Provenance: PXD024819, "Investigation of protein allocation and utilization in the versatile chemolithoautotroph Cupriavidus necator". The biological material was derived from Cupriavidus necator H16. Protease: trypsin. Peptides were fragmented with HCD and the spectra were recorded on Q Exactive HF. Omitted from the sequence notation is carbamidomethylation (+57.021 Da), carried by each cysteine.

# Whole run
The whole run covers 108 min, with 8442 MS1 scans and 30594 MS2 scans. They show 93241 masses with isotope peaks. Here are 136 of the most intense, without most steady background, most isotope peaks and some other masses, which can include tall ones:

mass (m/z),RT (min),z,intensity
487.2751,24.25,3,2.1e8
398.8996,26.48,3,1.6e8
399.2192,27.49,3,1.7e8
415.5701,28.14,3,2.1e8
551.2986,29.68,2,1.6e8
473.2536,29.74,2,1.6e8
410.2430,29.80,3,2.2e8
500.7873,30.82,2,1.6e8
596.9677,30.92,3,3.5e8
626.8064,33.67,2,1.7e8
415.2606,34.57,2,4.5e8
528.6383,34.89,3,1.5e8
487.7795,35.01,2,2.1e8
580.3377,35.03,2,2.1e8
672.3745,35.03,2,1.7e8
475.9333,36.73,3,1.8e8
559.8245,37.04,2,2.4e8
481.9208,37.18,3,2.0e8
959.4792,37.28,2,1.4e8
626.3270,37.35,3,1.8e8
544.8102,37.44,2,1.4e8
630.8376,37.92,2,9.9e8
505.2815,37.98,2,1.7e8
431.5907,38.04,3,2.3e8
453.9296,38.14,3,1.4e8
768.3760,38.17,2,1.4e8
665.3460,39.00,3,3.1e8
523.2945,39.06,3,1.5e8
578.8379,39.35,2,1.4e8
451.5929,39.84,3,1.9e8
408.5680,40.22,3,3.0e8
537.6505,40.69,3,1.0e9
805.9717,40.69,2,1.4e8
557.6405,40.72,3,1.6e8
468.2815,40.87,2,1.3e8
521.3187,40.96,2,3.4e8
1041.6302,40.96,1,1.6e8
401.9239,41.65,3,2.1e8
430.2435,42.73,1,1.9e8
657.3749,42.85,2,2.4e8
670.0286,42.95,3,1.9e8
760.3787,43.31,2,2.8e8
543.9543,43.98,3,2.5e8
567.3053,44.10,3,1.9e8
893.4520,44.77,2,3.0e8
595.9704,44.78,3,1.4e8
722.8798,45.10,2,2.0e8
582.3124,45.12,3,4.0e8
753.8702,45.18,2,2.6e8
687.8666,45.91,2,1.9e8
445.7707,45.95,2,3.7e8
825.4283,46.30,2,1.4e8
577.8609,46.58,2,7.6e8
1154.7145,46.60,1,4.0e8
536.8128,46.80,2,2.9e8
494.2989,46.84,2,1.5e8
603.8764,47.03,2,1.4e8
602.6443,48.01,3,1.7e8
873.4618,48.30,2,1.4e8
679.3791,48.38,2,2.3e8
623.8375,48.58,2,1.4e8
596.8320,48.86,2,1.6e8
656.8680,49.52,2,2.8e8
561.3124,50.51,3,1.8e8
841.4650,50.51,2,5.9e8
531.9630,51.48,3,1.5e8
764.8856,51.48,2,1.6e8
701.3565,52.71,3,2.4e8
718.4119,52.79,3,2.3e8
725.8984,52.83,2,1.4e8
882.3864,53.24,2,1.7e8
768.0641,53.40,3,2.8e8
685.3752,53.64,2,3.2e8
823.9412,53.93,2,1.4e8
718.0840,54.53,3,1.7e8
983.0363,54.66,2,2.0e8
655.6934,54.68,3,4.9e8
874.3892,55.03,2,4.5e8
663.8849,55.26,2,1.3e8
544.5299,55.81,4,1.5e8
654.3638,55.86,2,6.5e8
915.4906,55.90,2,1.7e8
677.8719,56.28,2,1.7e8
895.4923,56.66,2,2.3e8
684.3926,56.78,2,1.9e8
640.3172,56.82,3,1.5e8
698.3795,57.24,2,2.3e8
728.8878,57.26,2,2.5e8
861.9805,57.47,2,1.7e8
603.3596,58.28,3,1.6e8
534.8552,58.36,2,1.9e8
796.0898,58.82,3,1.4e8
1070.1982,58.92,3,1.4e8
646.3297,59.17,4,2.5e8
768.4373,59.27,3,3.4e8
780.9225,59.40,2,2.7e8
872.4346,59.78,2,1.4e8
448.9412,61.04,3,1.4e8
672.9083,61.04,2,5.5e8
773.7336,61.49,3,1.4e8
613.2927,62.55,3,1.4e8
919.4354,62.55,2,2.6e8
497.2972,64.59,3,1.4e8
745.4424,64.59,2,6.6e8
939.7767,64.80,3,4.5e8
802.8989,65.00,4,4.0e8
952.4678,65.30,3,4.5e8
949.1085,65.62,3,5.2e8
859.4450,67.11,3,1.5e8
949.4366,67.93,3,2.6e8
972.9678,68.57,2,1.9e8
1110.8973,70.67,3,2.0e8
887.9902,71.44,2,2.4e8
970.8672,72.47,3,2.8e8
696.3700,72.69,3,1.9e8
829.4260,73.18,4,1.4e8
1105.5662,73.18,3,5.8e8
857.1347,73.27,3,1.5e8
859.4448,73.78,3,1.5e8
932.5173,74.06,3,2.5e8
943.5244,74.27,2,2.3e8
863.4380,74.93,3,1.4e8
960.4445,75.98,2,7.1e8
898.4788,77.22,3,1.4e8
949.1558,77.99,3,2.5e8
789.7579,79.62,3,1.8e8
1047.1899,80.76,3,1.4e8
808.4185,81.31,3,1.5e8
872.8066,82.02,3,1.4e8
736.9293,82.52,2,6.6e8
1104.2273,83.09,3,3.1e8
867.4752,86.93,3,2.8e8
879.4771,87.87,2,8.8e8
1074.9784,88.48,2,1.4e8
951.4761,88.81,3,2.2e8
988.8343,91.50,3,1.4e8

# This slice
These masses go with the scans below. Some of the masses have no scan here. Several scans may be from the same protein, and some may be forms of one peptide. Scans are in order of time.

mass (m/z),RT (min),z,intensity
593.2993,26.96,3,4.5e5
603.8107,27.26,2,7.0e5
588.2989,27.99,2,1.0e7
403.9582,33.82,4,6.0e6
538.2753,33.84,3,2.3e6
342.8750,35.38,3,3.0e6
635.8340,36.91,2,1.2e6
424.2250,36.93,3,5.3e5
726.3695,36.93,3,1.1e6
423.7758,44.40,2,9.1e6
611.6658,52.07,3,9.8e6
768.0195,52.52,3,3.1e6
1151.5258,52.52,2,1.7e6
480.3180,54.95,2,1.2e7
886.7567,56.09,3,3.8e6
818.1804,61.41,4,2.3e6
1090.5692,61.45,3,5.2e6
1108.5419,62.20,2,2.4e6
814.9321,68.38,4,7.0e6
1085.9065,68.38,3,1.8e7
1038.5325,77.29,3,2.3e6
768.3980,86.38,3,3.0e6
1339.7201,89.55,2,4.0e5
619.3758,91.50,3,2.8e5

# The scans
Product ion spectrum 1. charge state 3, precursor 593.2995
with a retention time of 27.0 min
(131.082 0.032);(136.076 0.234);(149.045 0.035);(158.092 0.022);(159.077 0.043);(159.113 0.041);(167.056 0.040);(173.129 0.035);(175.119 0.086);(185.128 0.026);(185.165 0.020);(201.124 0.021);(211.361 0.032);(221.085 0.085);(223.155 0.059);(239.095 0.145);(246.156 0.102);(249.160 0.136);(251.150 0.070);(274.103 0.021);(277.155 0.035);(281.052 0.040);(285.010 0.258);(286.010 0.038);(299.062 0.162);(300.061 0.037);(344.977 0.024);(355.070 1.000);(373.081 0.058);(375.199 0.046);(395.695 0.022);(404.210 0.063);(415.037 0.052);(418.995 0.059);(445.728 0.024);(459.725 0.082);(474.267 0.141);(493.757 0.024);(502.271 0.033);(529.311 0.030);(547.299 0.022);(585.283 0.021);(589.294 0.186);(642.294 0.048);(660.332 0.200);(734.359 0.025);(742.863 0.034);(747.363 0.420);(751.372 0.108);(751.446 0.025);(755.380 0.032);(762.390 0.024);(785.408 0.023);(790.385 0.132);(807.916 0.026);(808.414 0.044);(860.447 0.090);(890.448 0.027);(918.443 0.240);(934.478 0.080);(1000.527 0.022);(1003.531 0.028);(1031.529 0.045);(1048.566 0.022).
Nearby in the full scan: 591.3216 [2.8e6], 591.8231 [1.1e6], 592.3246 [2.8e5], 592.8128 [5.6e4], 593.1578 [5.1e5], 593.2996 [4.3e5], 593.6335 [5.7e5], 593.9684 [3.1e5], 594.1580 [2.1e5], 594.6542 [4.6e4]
Shortlist:
- YLNRGGEQLSADVEAR	99%
Protein: LacI family DNA-binding transcriptional regulator (H16_B1806, Q0K086)
Ions assigned: 131.082 internal SA-CO; 136.076 immonium Y; 158.092 y1-NH3; 159.077 internal SA; 173.129 internal LS-CO; 175.119 y1; 201.124 internal LS; 246.156 y2; 249.160 a2; 274.103 internal SAD; 277.155 b2; 375.199 y3; 395.695 b7^2; 459.725 b8^2; 474.267 y4; 547.299 b4; 589.294 y5; 660.332 y6; 742.863 y14-NH3^2; 747.363 y7; 751.372 y14^2; 762.390 a7; 790.385 b7; 807.916 y15^2; 808.414 y15^2 13C; 860.447 y8; 890.448 a8; 918.443 b8; 1003.531 a9; 1031.529 b9

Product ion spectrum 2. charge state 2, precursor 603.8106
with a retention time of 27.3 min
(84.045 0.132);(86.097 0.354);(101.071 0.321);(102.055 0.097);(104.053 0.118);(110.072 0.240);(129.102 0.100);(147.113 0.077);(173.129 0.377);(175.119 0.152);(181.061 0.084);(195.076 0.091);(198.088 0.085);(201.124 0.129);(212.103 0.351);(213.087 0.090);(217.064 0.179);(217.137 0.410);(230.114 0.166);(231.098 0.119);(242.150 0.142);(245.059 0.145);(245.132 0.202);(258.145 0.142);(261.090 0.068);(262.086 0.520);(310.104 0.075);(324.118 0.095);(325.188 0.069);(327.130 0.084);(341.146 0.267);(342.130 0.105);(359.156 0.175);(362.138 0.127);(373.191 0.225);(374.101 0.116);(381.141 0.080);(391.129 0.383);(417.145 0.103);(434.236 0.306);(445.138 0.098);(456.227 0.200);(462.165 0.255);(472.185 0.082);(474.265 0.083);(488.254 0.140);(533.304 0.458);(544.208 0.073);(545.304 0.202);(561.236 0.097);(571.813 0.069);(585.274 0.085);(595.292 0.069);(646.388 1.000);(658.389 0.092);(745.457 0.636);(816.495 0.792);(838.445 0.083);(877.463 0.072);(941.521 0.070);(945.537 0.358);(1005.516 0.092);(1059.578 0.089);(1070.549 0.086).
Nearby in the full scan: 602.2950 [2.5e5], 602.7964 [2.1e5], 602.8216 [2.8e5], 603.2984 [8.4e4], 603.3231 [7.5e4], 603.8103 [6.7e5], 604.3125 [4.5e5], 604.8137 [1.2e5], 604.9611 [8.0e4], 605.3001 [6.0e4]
Shortlist:
- M(ox)NEAVIVSTAR	99%
Protein: Acetyl-CoA C-acyltransferase (H16_A1528, Q0KBG1)
Ions assigned: 84.045 immonium E-H2O; 86.097 immonium L/I; 102.055 immonium E; 104.053 immonium M; 175.119 y1; 198.088 b2-CH4SO; 245.059 b2-NH3; 262.086 b2; 327.130 b3-CH4SO; 374.101 b3-NH3; 391.129 b3; 434.236 y4; 445.138 b4-NH3; 462.165 b4; 533.304 y5; 544.208 b5-NH3; 561.236 b5; 571.813 prec-CH4SO^2; 595.292 prec-NH3^2; 646.388 y6; 745.457 y7; 816.495 y8; 945.537 y9; 1059.578 y10
Looks chimeric with: SLGAAM(ox)IAAGQAK, charge 2, m/z 602.82; its peaks: 147.113 y1; 201.124 b2; 258.145 b3; 474.265 y5; 545.304 y6; 658.389 y7

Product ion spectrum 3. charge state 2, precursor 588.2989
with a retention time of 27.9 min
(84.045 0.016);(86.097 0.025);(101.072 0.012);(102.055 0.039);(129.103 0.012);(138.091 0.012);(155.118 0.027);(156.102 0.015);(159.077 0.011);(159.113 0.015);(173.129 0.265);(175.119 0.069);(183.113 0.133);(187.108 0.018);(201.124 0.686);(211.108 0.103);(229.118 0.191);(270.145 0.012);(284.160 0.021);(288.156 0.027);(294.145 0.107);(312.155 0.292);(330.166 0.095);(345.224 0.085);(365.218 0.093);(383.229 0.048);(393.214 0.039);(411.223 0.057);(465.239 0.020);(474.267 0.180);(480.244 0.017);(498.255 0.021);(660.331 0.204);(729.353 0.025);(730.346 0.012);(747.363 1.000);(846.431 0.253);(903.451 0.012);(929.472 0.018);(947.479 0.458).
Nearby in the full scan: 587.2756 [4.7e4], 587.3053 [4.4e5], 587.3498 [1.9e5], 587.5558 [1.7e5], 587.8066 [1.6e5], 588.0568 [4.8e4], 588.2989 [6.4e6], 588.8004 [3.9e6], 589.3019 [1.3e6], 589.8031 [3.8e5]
Shortlist:
- EVTVSADEGIR	99%
Protein: Acetyl-CoA C-acyltransferase (H16_A1528, Q0KBG1)
Ions assigned: 84.045 immonium E-H2O; 86.097 immonium L/I; 102.055 a1; 159.077 internal SA; 159.113 internal VS-CO; 175.119 y1; 187.108 internal VS; 201.124 a2; 211.108 b2-H2O; 229.118 b2; 270.145 internal TVS-H2O; 288.156 internal TVS; 312.155 b3-H2O; 330.166 b3; 345.224 y3; 411.223 b4-H2O; 465.239 y9-H2O^2; 474.267 y4; 498.255 b5-H2O; 660.331 y6; 729.353 y7-H2O; 747.363 y7; 846.431 y8; 929.472 y9-H2O; 947.479 y9

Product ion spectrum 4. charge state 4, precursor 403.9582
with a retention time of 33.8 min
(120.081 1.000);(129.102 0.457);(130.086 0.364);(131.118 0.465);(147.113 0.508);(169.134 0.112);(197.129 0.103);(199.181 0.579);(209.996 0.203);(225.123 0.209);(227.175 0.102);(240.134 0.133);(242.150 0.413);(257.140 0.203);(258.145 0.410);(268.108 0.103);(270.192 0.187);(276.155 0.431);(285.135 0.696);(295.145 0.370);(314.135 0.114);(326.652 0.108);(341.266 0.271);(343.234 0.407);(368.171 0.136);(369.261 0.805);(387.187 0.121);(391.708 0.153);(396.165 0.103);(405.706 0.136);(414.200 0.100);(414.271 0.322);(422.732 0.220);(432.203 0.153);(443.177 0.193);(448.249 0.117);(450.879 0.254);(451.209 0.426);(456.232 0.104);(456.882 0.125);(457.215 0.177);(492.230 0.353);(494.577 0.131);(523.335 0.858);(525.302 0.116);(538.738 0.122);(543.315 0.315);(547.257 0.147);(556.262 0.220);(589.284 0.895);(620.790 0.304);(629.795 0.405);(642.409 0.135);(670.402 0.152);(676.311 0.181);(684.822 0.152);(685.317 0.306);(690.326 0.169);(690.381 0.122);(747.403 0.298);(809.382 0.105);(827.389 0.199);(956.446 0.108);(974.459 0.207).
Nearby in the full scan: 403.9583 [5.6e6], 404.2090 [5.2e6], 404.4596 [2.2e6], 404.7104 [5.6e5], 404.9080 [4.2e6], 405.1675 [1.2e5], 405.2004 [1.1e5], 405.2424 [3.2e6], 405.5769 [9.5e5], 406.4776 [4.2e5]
Shortlist:
- LLQFHFHTPSEEK	99%
Protein: carbonic anhydrase (caa, Q0JYI9)
Ions assigned: 120.081 immonium F; 129.102 y1-H2O; 130.086 y1-NH3; 147.113 y1; 199.181 a2; 227.175 b2; 242.150 internal LQ; 257.140 internal FH-CO; 258.145 y2-H2O; 276.155 y2; 285.135 internal FH; 295.145 y5^2; 314.135 internal PSE; 387.187 y3-H2O; 414.200 y7^2; 432.203 internal FHF; 443.177 internal PSEE; 492.230 y4; 547.257 y9-H2O^2; 556.262 y9^2; 589.284 y5; 620.790 y10-H2O^2; 629.795 y10^2; 684.822 y11-H2O^2; 685.317 y11-NH3^2; 690.326 y6; 809.382 y7-H2O; 827.389 y7; 956.446 y8-H2O; 974.459 y8
Looks chimeric with: RLVPGFEAPVK, charge 3, m/z 404.91; its peaks: 270.192 b2; 343.234 y3; 369.261 b3; 414.271 y4; 523.335 b5; 543.315 y5; 670.402 b6; 690.381 y6; 747.403 y7

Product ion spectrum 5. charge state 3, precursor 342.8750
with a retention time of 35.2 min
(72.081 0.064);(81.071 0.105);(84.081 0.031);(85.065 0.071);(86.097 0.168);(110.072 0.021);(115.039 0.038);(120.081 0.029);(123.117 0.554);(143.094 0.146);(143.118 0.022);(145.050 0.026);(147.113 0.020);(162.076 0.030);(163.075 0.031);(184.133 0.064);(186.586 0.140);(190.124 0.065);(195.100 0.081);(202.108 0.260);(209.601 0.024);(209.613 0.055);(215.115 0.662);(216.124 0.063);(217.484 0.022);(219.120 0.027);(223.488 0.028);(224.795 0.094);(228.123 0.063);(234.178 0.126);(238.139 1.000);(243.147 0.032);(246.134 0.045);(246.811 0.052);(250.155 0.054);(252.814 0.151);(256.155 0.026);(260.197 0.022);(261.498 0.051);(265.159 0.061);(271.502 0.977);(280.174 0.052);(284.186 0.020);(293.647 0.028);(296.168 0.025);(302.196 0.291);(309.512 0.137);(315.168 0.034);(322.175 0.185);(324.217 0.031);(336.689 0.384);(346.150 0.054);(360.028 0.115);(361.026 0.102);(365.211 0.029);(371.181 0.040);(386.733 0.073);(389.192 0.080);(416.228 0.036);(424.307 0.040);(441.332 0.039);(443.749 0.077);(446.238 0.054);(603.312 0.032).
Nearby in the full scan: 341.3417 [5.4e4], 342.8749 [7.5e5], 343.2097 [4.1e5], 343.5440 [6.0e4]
Shortlist: unidentified

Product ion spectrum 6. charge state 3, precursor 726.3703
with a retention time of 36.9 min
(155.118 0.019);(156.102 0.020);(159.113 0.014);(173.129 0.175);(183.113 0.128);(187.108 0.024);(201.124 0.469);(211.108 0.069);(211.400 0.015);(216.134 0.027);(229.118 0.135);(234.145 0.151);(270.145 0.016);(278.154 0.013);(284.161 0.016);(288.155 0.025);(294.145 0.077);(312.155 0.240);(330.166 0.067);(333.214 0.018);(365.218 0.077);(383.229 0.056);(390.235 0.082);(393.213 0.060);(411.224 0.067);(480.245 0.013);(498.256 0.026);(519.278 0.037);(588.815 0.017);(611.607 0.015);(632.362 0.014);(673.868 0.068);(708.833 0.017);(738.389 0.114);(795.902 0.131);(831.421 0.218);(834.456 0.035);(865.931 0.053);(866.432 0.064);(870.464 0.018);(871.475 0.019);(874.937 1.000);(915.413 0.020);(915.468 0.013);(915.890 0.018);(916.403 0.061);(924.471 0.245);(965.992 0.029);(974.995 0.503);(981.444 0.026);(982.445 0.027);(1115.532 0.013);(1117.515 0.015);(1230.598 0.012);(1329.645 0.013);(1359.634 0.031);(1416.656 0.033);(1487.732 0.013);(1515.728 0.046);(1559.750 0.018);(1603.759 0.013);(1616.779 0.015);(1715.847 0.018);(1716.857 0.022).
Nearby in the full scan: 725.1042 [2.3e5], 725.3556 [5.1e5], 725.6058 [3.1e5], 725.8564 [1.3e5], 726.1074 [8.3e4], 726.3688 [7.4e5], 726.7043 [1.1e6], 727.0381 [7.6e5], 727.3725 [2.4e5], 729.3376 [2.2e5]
Shortlist:
- EVTVSADEGIRADTTLEGVSK	99%
Protein: Acetyl-CoA C-acyltransferase (H16_A1528, Q0KBG1)
Ions assigned: 187.108 y4-NH3^2; 201.124 a2; 211.108 b2-H2O; 216.134 y2-H2O; 229.118 b2; 234.145 y2; 270.145 internal TVS-H2O; 288.155 internal TVS; 312.155 b3-H2O; 330.166 b3; 333.214 y3; 390.235 y4; 411.224 b4-H2O; 498.256 b5-H2O; 519.278 y5; 588.815 y11^2; 632.362 y6; 673.868 y13^2; 738.389 y14^2; 795.902 y15^2; 831.421 y16^2; 834.456 y8; 865.931 y17-H2O^2; 866.432 y17-NH3^2; 874.937 y17^2; 915.468 y18-H2O^2; 924.471 y18^2; 965.992 y19-H2O^2; 974.995 y19^2

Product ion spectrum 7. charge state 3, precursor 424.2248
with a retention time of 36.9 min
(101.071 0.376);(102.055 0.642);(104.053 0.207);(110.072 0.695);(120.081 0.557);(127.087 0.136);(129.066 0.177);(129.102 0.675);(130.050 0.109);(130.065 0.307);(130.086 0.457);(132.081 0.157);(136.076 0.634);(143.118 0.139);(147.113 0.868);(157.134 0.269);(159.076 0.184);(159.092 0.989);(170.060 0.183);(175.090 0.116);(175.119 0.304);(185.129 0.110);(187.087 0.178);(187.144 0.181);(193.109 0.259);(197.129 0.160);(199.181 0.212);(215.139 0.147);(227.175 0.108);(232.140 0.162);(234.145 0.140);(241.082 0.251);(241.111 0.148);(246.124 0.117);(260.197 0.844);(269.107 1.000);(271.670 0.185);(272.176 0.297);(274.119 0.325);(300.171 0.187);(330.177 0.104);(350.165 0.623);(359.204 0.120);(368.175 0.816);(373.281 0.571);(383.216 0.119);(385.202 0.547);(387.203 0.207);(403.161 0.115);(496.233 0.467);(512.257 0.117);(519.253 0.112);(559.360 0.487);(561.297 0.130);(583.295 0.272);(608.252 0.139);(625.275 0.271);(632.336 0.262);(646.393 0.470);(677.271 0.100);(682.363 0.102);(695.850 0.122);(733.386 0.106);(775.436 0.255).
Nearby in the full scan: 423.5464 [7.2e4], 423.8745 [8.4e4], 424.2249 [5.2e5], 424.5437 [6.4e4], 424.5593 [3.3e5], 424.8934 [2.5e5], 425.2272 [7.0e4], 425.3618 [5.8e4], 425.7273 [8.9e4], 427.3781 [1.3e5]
Shortlist:
- HMVQESWLLK	99%
Protein: Acetyl-CoA C-acyltransferase (H16_A1528, Q0KBG1)
Ions assigned: 101.071 immonium Q; 102.055 immonium E; 104.053 immonium M; 110.072 immonium H; 129.102 y1-H2O; 130.086 y1-NH3; 147.113 y1; 159.092 immonium W; 187.144 y3^2; 199.181 internal LL-CO; 227.175 internal LL; 241.111 a2; 246.124 internal SW-CO; 260.197 y2; 269.107 b2; 271.670 y4-NH3^2; 272.176 internal WL-CO; 274.119 internal SW; 300.171 internal WL; 350.165 b3-H2O; 368.175 b3; 373.281 y3; 387.203 internal SWL; 403.161 internal ESW; 496.233 b4; 559.360 y4; 608.252 b5-NH3; 625.275 b5; 646.393 y5; 775.436 y6

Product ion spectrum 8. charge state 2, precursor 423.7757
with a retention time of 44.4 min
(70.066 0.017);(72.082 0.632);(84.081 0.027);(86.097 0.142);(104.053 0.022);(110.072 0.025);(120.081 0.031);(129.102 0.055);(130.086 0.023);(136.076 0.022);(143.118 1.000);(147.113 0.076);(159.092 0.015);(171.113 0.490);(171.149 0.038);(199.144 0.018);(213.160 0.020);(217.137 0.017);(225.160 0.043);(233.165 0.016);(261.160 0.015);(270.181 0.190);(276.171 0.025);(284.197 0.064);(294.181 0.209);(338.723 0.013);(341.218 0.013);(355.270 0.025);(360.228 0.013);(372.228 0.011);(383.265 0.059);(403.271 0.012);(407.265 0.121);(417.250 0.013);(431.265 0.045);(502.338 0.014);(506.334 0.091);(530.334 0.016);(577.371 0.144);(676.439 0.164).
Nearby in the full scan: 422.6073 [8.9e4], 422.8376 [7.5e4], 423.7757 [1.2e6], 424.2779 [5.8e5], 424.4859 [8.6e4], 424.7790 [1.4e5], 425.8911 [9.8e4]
Shortlist:
- AVVAVLFK	99%
Protein: carbonic anhydrase (caa, Q0JYI9)
Ions assigned: 72.082 immonium V; 84.081 immonium K-NH3; 86.097 immonium L/I; 120.081 immonium F; 129.102 y1-H2O; 130.086 y1-NH3; 143.118 a2; 147.113 y1; 171.113 b2; 171.149 internal VV-CO; 199.144 internal VV; 213.160 internal VL; 233.165 internal LF-CO; 261.160 internal LF; 270.181 b3; 276.171 y2-H2O; 284.197 internal AVL; 294.181 y2; 338.723 y6^2; 341.218 b4; 360.228 internal VLF; 383.265 internal VAVL; 407.265 y3; 431.265 internal AVLF; 506.334 y4; 577.371 y5; 676.439 y6

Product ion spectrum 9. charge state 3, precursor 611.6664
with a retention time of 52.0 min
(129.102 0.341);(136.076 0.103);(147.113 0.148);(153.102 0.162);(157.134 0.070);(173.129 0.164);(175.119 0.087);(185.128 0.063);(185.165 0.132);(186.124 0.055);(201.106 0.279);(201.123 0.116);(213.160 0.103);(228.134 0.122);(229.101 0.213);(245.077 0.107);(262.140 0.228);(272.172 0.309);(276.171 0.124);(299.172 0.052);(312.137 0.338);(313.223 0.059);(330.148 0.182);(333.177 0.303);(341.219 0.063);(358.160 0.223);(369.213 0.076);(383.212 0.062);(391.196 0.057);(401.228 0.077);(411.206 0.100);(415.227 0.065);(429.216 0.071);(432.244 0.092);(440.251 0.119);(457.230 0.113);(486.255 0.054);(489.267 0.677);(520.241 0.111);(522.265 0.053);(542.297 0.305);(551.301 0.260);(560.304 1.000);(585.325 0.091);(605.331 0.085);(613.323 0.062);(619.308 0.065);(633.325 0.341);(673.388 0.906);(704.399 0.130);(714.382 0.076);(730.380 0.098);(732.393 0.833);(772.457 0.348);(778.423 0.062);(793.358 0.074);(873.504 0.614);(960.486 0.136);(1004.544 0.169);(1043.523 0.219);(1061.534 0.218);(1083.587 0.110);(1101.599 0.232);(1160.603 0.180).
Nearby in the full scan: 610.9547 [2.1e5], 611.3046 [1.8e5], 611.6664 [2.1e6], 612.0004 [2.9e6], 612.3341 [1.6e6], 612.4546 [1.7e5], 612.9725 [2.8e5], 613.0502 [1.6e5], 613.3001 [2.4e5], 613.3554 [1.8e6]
Shortlist:
- FKDEIVPMTVLAGVADK	99%
Protein: Acetyl-CoA C-acyltransferase (H16_A1528, Q0KBG1)
Ions assigned: 129.102 y1-H2O; 147.113 y1; 157.134 internal LA-CO; 173.129 internal TV-CO; 185.128 internal LA; 185.165 internal IV-CO; 201.106 internal PM-CO; 201.123 internal TV; 213.160 internal IV; 228.134 internal AGV; 229.101 internal PM; 245.077 internal DE; 262.140 y2; 276.171 b2; 299.172 internal AGVA; 312.137 internal PMT-H2O; 330.148 internal PMT; 333.177 y3; 341.219 internal VLAG; 358.160 internal DEI; 391.196 b3; 415.227 b7^2; 429.216 internal VPMT; 432.244 y4; 457.230 internal DEIV; 486.255 internal KDEI; 489.267 y5; 520.241 b4; 522.265 b9-H2O^2; 542.297 y6-H2O; 551.301 y11^2; 560.304 y6; 605.331 a5; 633.325 b5; 673.388 y7; 704.399 a6; 714.382 b6-H2O; 732.393 b6; 772.457 y8; 873.504 y9; 960.486 b8; 1004.544 y10; 1043.523 b9-H2O; 1061.534 b9; 1083.587 y11-H2O; 1101.599 y11; 1160.603 b10

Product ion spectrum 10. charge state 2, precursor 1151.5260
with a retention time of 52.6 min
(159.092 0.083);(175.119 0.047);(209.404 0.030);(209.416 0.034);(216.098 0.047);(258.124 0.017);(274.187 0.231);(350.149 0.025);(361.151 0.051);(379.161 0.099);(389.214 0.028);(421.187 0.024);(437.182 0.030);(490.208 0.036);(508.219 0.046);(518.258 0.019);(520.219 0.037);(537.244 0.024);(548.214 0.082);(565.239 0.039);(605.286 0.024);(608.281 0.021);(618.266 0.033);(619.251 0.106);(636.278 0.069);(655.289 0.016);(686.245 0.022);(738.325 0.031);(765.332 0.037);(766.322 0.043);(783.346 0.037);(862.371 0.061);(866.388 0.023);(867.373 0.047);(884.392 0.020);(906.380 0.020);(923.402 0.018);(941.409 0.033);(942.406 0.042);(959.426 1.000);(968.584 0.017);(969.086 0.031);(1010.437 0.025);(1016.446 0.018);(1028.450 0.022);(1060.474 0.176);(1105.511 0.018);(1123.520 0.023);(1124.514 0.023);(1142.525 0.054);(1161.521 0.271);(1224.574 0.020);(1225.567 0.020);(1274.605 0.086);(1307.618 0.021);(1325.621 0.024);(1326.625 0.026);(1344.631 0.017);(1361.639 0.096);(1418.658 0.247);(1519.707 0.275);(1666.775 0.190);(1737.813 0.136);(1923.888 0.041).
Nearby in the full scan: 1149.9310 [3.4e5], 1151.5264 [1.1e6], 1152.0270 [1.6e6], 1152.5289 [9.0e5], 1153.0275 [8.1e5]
Shortlist:
- QSYWAFTGSLTTPPCSEDVR	99%
Protein: carbonic anhydrase (caa, Q0JYI9)
Ions assigned: 159.092 immonium W; 175.119 y1; 216.098 b2; 258.124 internal WA; 274.187 y2; 350.149 internal YW; 361.151 b3-H2O; 379.161 b3; 389.214 y3; 421.187 internal YWA; 437.182 internal SYW; 508.219 internal SYWA; 518.258 y4; 537.244 a4; 548.214 b4-NH3; 565.239 b4; 605.286 y5; 608.281 a5; 618.266 b5-H2O; 619.251 b5-NH3; 636.278 b5; 686.245 internal PPCSED; 766.322 b6-NH3; 783.346 b6; 862.371 y7; 866.388 b7-H2O; 867.373 b7-NH3; 884.392 b7; 923.402 b8-H2O; 941.409 b8; 942.406 y8-NH3; 959.426 y8; 1010.437 b9-H2O; 1028.450 b9; 1060.474 y9; 1123.520 b10-H2O; 1124.514 b10-NH3; 1142.525 prec-H2O^2; 1161.521 y10; 1224.574 b11-H2O; 1225.567 b11-H2O 13C; 1274.605 y11; 1325.621 b12-H2O; 1326.625 b12-H2O 13C; 1361.639 y12; 1418.658 y13; 1519.707 y14; 1666.775 y15; 1737.813 y16; 1923.888 y17

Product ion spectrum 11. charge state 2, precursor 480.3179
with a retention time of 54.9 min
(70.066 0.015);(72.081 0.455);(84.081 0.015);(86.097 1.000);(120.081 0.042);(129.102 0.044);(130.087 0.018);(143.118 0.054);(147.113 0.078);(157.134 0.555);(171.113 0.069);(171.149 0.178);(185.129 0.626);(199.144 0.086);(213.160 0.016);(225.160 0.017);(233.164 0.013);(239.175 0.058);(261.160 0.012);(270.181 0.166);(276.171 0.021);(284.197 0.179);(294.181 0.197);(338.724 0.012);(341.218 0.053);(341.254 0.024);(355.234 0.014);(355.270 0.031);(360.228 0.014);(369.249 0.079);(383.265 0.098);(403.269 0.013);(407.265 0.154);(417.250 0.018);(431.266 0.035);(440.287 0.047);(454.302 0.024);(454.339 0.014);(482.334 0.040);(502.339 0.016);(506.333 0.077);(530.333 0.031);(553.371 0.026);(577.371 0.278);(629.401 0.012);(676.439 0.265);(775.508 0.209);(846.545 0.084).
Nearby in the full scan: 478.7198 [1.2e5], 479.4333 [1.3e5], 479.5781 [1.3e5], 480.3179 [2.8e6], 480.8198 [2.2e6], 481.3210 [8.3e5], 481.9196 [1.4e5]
Compared with scan 8, this peptide measures about 113.08 Da heavier. Recurring here: scan 8's y1, y2, y3, y4, y5, y6 and y6^2. Moved by the same mass: that scan's b2 to 284.197 (b3 here), b3 to 383.265 (b4 here), b4 to 454.302 (b5 here).
Shortlist:
- LAVVAVLFK	99%
Protein: carbonic anhydrase (caa, Q0JYI9)
Ions assigned: 72.081 immonium V; 84.081 immonium K-NH3; 86.097 immonium L/I; 120.081 immonium F; 129.102 y1-H2O; 130.087 y1-NH3; 143.118 internal AV-CO; 147.113 y1; 157.134 a2; 171.113 internal AV; 171.149 internal VV-CO; 185.129 b2; 199.144 internal VV; 213.160 internal VL; 233.164 internal LF-CO; 261.160 internal LF; 270.181 internal AVV; 276.171 y2-H2O; 284.197 b3; 294.181 y2; 338.724 y6^2; 341.218 internal AVVA; 355.270 a4; 360.228 internal VLF; 369.249 internal VVAV; 383.265 b4; 407.265 y3; 431.266 internal AVLF; 454.302 b5; 506.333 y4; 553.371 b6; 577.371 y5; 676.439 y6; 775.508 y7; 846.545 y8

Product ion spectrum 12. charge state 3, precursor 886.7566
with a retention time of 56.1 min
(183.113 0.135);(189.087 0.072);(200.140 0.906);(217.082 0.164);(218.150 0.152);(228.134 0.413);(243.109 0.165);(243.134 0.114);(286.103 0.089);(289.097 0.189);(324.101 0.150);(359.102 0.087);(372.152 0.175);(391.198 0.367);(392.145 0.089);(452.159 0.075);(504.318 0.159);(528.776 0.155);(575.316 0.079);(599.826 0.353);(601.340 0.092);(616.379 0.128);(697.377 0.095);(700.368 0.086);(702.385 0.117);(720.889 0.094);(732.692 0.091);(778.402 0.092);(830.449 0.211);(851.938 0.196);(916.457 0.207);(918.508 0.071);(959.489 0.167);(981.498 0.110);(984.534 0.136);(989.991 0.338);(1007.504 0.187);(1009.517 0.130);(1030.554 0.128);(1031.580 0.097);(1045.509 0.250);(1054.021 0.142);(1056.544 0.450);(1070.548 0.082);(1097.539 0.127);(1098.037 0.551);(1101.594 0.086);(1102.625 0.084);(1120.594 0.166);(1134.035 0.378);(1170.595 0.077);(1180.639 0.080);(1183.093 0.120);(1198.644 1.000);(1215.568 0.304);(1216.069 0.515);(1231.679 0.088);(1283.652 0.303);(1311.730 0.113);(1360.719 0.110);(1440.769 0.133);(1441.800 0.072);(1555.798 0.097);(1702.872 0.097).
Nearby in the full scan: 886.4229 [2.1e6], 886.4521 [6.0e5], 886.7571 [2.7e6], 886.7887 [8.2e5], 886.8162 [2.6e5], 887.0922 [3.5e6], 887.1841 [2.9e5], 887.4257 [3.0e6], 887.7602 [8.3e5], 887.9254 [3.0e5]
Shortlist:
- IEAAEVEDVLMGCANPEGATGANIAR	90%
Protein: Acetyl-CoA C-acyltransferase (H16_A1528, Q0KBG1)
Ions assigned: 243.134 b2; 528.776 y11^2; 601.340 y6; 702.385 y7; 830.449 y9; 959.489 y10; 1056.544 y11; 1170.595 y12
Looks chimeric with: NLYCQFEFDELPAGELDRLEAK, charge 3, m/z 886.42; its peaks: 218.150 y2; 228.134 b2; 391.198 b3; 616.379 y5; 1030.554 y9; 1101.594 y10; 1198.644 y11; 1311.730 y12; 1440.769 y13; 1555.798 y14; 1702.872 y15

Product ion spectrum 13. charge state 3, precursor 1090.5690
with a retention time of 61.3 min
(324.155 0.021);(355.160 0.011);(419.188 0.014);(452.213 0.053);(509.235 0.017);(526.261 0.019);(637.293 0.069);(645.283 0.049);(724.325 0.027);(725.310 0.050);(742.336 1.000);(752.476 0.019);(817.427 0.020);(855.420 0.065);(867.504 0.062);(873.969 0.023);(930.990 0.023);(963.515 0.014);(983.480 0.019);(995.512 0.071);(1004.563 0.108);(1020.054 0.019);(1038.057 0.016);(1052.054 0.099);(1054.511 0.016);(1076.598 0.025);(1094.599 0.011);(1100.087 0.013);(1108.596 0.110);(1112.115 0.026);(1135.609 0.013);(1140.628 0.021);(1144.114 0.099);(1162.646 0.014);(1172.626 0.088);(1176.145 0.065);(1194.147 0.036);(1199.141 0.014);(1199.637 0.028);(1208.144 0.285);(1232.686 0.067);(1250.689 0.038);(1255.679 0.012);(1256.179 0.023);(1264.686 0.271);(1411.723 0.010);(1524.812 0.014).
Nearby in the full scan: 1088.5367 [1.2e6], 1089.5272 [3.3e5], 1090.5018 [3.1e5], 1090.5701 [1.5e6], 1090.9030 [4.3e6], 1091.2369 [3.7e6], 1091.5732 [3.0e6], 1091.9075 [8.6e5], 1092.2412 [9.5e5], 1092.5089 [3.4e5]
Shortlist:
- RLQALAVDHPGGM(ox)TGLLNELLAGALPPEQGQS	90%
Protein: Uncharacterized protein (H16_A2511, Q0K8S2)
Ions assigned: 324.155 internal PPE; 355.160 internal PEQ; 419.188 y4; 452.213 internal PPEQ; 509.235 internal PPEQG; 637.293 internal PPEQGQ; 645.283 y6; 724.325 y7-H2O; 725.310 y7-NH3; 742.336 y7; 752.476 b7; 817.427 b16^2; 855.420 y8; 867.504 b8; 873.969 b17^2; 930.990 b18^2; 983.480 y10; 995.512 b19^2; 1004.563 b9; 1052.054 b20^2; 1054.511 y11; 1100.087 b21-NH3^2; 1108.596 b21^2; 1135.609 b22-NH3^2; 1140.628 b11-H2O; 1144.114 b22^2; 1172.626 b23^2; 1199.141 b24-H2O^2; 1199.637 b24-NH3^2; 1208.144 b24^2; 1255.679 b25-H2O^2; 1256.179 b25-NH3^2; 1264.686 b25^2

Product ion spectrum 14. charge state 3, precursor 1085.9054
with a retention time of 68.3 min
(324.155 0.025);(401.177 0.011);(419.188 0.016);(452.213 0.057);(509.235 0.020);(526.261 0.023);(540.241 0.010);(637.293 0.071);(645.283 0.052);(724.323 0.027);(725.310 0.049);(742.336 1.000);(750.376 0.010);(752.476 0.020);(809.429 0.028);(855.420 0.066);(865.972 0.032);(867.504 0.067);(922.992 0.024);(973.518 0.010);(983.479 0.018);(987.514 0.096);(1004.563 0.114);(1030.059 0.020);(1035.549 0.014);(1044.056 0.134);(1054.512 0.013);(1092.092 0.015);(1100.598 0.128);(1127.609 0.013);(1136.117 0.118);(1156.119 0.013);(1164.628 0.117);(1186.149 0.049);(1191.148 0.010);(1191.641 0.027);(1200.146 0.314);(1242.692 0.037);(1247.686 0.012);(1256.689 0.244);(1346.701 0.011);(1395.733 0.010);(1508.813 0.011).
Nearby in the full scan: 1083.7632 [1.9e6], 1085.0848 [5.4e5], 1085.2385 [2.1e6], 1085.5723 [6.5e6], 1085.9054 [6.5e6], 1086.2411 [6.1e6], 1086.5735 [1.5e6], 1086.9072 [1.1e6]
Shortlist:
- RLQALAVDHPGGMTGLLNELLAGALPPEQGQS selected as M+2	99%
Protein: Uncharacterized protein (H16_A2511, Q0K8S2)
Ions assigned: 324.155 internal PPE; 401.177 y4-H2O; 419.188 y4; 452.213 internal PPEQ; 509.235 internal PPEQG; 540.241 internal PEQGQ; 637.293 internal PPEQGQ; 645.283 y6; 724.323 y7-H2O; 725.310 y7-NH3; 742.336 y7; 752.476 b7; 809.429 b16^2; 855.420 y8; 865.972 b17^2; 867.504 b8; 922.992 b18^2; 983.479 y10; 987.514 b19^2; 1004.563 b9; 1035.549 b20-NH3^2; 1044.056 b20^2; 1054.512 y11; 1092.092 b21-NH3^2; 1100.598 b21^2; 1127.609 b22-NH3^2; 1136.117 b22^2; 1156.119 b23-NH3^2; 1164.628 b23^2; 1191.148 b24-H2O^2; 1191.641 b24-NH3^2; 1200.146 b24^2; 1247.686 b25-H2O^2; 1256.689 b25^2; 1346.701 b13

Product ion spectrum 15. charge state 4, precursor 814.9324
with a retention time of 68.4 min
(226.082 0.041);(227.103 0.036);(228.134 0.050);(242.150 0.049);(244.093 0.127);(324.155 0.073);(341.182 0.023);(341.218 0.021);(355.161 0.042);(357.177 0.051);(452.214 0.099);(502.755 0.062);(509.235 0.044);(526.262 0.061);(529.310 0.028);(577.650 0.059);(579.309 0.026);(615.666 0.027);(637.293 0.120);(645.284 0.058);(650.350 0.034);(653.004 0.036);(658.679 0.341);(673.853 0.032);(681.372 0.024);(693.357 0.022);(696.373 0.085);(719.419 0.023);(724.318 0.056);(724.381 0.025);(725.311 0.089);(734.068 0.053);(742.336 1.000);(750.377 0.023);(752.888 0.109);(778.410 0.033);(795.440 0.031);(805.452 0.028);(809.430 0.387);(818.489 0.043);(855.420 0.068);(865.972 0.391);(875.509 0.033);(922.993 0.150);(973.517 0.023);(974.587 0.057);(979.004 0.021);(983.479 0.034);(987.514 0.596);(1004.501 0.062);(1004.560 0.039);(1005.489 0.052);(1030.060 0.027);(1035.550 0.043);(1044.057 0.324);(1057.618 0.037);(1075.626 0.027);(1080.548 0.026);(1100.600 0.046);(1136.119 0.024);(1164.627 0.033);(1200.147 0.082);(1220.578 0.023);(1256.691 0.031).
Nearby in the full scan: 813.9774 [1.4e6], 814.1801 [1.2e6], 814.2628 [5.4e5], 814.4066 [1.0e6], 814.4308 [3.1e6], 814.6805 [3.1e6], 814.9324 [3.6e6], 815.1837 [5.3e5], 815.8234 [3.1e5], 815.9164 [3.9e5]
Shortlist:
- RLQALAVDHPGGMTGLLNELLAGALPPEQGQS selected as M+3	90%
Protein: Uncharacterized protein (H16_A2511, Q0K8S2)
Ions assigned: 226.082 internal NE-H2O; 227.103 internal PE; 228.134 internal LN; 242.150 internal LQ; 244.093 internal NE; 324.155 internal PPE; 341.218 internal LLN; 355.161 internal PEQ; 357.177 internal LNE; 452.214 internal PPEQ; 509.235 internal PPEQG; 577.650 b17^3; 615.666 b18^3; 637.293 internal PPEQGQ; 645.284 y6; 658.679 b19^3; 673.853 b13^2; 696.373 b20^3; 724.381 b14^2; 725.311 y7-NH3; 734.068 b21^3; 742.336 y7; 752.888 b15^2; 809.430 b16^2; 855.420 y8; 865.972 b17^2; 922.993 b18^2; 979.004 b19-NH3^2; 983.479 y10; 987.514 b19^2; 1004.560 b9; 1035.550 b20-NH3^2; 1044.057 b20^2; 1100.600 b21^2; 1136.119 b22^2; 1164.627 b23^2; 1200.147 b24^2; 1256.691 b25^2

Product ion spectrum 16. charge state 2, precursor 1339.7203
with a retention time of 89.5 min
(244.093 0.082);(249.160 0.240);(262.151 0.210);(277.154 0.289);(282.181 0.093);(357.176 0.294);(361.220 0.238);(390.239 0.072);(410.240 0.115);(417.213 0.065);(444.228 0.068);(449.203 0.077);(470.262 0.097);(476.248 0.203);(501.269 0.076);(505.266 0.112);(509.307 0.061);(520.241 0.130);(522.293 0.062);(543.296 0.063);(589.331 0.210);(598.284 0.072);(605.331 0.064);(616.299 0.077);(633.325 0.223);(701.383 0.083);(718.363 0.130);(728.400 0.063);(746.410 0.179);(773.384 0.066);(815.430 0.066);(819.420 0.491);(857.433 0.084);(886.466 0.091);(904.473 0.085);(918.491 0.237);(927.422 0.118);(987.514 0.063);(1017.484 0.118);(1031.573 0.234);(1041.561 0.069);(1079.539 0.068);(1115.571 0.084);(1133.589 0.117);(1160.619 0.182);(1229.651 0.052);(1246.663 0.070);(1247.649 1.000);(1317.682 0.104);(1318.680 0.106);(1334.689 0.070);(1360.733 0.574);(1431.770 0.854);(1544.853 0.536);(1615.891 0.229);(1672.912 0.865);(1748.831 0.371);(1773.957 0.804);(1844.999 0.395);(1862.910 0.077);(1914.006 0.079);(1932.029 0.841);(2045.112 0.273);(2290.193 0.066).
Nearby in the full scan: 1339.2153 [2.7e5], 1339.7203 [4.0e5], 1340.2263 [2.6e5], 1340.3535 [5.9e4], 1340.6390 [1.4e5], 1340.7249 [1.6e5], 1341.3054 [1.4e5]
Shortlist:
- YILDQLSATGALAISELVTELDVSR selected as M+1	99%
Protein: DeoR/GlpR transcriptional regulator (H16_B1946, Q0JZU6)
Ions assigned: 244.093 internal DQ; 249.160 a2; 262.151 y2; 277.154 b2; 357.176 internal LDQ; 361.220 y3; 390.239 b3; 470.262 internal ILDQ; 476.248 y4; 505.266 b4; 589.331 y5; 605.331 a5; 616.299 b5-NH3; 633.325 b5; 728.400 b6-H2O; 746.410 b6; 815.430 b7-H2O; 819.420 y7; 886.466 b8-H2O; 904.473 b8; 918.491 y8; 987.514 b9-H2O; 1031.573 y9; 1115.571 b11-H2O; 1133.589 b11; 1160.619 y10; 1229.651 b12-NH3; 1246.663 b12; 1247.649 y11; 1360.733 y12; 1431.770 y13; 1544.853 y14; 1615.891 y15; 1672.912 y16; 1773.957 y17; 1844.999 y18; 1914.006 y19-H2O; 1932.029 y19; 2045.112 y20

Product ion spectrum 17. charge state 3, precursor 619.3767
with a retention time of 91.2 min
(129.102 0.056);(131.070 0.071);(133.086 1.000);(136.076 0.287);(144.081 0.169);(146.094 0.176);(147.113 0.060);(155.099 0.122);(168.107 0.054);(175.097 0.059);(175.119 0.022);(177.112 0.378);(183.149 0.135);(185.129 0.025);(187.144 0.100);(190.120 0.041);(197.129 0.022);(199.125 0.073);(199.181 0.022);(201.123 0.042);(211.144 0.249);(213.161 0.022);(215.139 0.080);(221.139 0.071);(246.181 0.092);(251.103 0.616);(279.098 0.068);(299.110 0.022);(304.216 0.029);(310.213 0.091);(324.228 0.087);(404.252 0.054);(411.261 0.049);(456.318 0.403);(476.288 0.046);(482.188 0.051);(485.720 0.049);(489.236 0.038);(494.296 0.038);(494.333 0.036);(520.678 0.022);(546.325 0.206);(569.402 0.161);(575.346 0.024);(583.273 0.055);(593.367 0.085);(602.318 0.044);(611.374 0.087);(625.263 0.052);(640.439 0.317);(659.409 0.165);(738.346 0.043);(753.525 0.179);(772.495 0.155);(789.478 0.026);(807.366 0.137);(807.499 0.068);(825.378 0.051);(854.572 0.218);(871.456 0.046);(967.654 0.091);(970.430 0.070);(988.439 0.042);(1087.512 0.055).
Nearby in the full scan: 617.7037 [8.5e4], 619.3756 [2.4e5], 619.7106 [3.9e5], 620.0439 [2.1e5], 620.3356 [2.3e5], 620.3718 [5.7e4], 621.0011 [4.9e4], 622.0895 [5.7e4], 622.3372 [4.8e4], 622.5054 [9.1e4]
Shortlist:
- DYPLLSTVLTLALPLVK	99%
Protein: DUF3318 domain-containing protein (H16_A2822, Q0K7X1)
Ions assigned: 129.102 y1-H2O; 136.076 immonium Y; 147.113 y1; 246.181 y2; 251.103 a2; 279.098 b2; 310.213 internal PLV; 324.228 internal PLL; 411.261 internal PLLS; 456.318 y4; 489.236 b4; 569.402 y5; 602.318 b5; 611.374 internal PLLSTV; 640.439 y6; 753.525 y7; 854.572 y8; 871.456 b8-H2O; 967.654 y9

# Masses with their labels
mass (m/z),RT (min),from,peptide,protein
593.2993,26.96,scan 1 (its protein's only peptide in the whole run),YLNRGGEQLSADVEAR,LacI family DNA-binding transcriptional regulator (Q0K086) (rests on one peptide)
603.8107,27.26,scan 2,M(ox)NEAVIVSTAR,Acetyl-CoA C-acyltransferase (Q0KBG1)
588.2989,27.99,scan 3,EVTVSADEGIR,Acetyl-CoA C-acyltransferase (Q0KBG1)
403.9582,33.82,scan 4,LLQFHFHTPSEEK,caa
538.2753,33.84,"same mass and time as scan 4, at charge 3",LLQFHFHTPSEEK,caa
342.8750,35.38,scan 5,not assigned,-
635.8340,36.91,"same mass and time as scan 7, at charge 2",HMVQESWLLK,Acetyl-CoA C-acyltransferase (Q0KBG1)
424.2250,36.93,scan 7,HMVQESWLLK,Acetyl-CoA C-acyltransferase (Q0KBG1)
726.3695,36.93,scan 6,EVTVSADEGIRADTTLEGVSK,Acetyl-CoA C-acyltransferase (Q0KBG1)
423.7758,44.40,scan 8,AVVAVLFK,caa
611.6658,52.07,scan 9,FKDEIVPMTVLAGVADK,Acetyl-CoA C-acyltransferase (Q0KBG1)
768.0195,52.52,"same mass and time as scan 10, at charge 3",QSYWAFTGSLTTPPCSEDVR,caa
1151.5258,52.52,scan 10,QSYWAFTGSLTTPPCSEDVR,caa
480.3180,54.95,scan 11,LAVVAVLFK,caa
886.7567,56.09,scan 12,IEAAEVEDVLMGCANPEGATGANIAR,Acetyl-CoA C-acyltransferase (Q0KBG1)
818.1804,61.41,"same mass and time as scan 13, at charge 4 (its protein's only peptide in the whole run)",RLQALAVDHPGGM(ox)TGLLNELLAGALPPEQGQS,Uncharacterized protein (Q0K8S2) (rests on one peptide)
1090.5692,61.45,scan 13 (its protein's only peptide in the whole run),RLQALAVDHPGGM(ox)TGLLNELLAGALPPEQGQS,Uncharacterized protein (Q0K8S2) (rests on one peptide)
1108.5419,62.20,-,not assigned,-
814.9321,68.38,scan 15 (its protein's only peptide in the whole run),RLQALAVDHPGGMTGLLNELLAGALPPEQGQS selected as M+3,Uncharacterized protein (Q0K8S2) (rests on one peptide)
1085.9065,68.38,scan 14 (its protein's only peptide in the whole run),RLQALAVDHPGGMTGLLNELLAGALPPEQGQS selected as M+2,Uncharacterized protein (Q0K8S2) (rests on one peptide)
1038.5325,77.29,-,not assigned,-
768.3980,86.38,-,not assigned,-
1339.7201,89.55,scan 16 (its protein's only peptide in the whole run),YILDQLSATGALAISELVTELDVSR selected as M+1,DeoR/GlpR transcriptional regulator (Q0JZU6) (rests on one peptide)
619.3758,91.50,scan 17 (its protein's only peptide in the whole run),DYPLLSTVLTLALPLVK,DUF3318 domain-containing protein (Q0K7X1) (rests on one peptide)

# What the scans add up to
- Scans 2, 3, 6, 7, 9 and 12: 6 peptides of Acetyl-CoA C-acyltransferase (H16_A1528, Q0KBG1). These scans cover residues 1-11, 44-69, 130-139, 186-202 and 211-231 of its 392 residues.
- Scans 4, 8, 10 and 11: 4 peptides of carbonic anhydrase (caa, Q0JYI9). These scans cover residues 109-121, 142-150 and 189-208 of its 249 residues.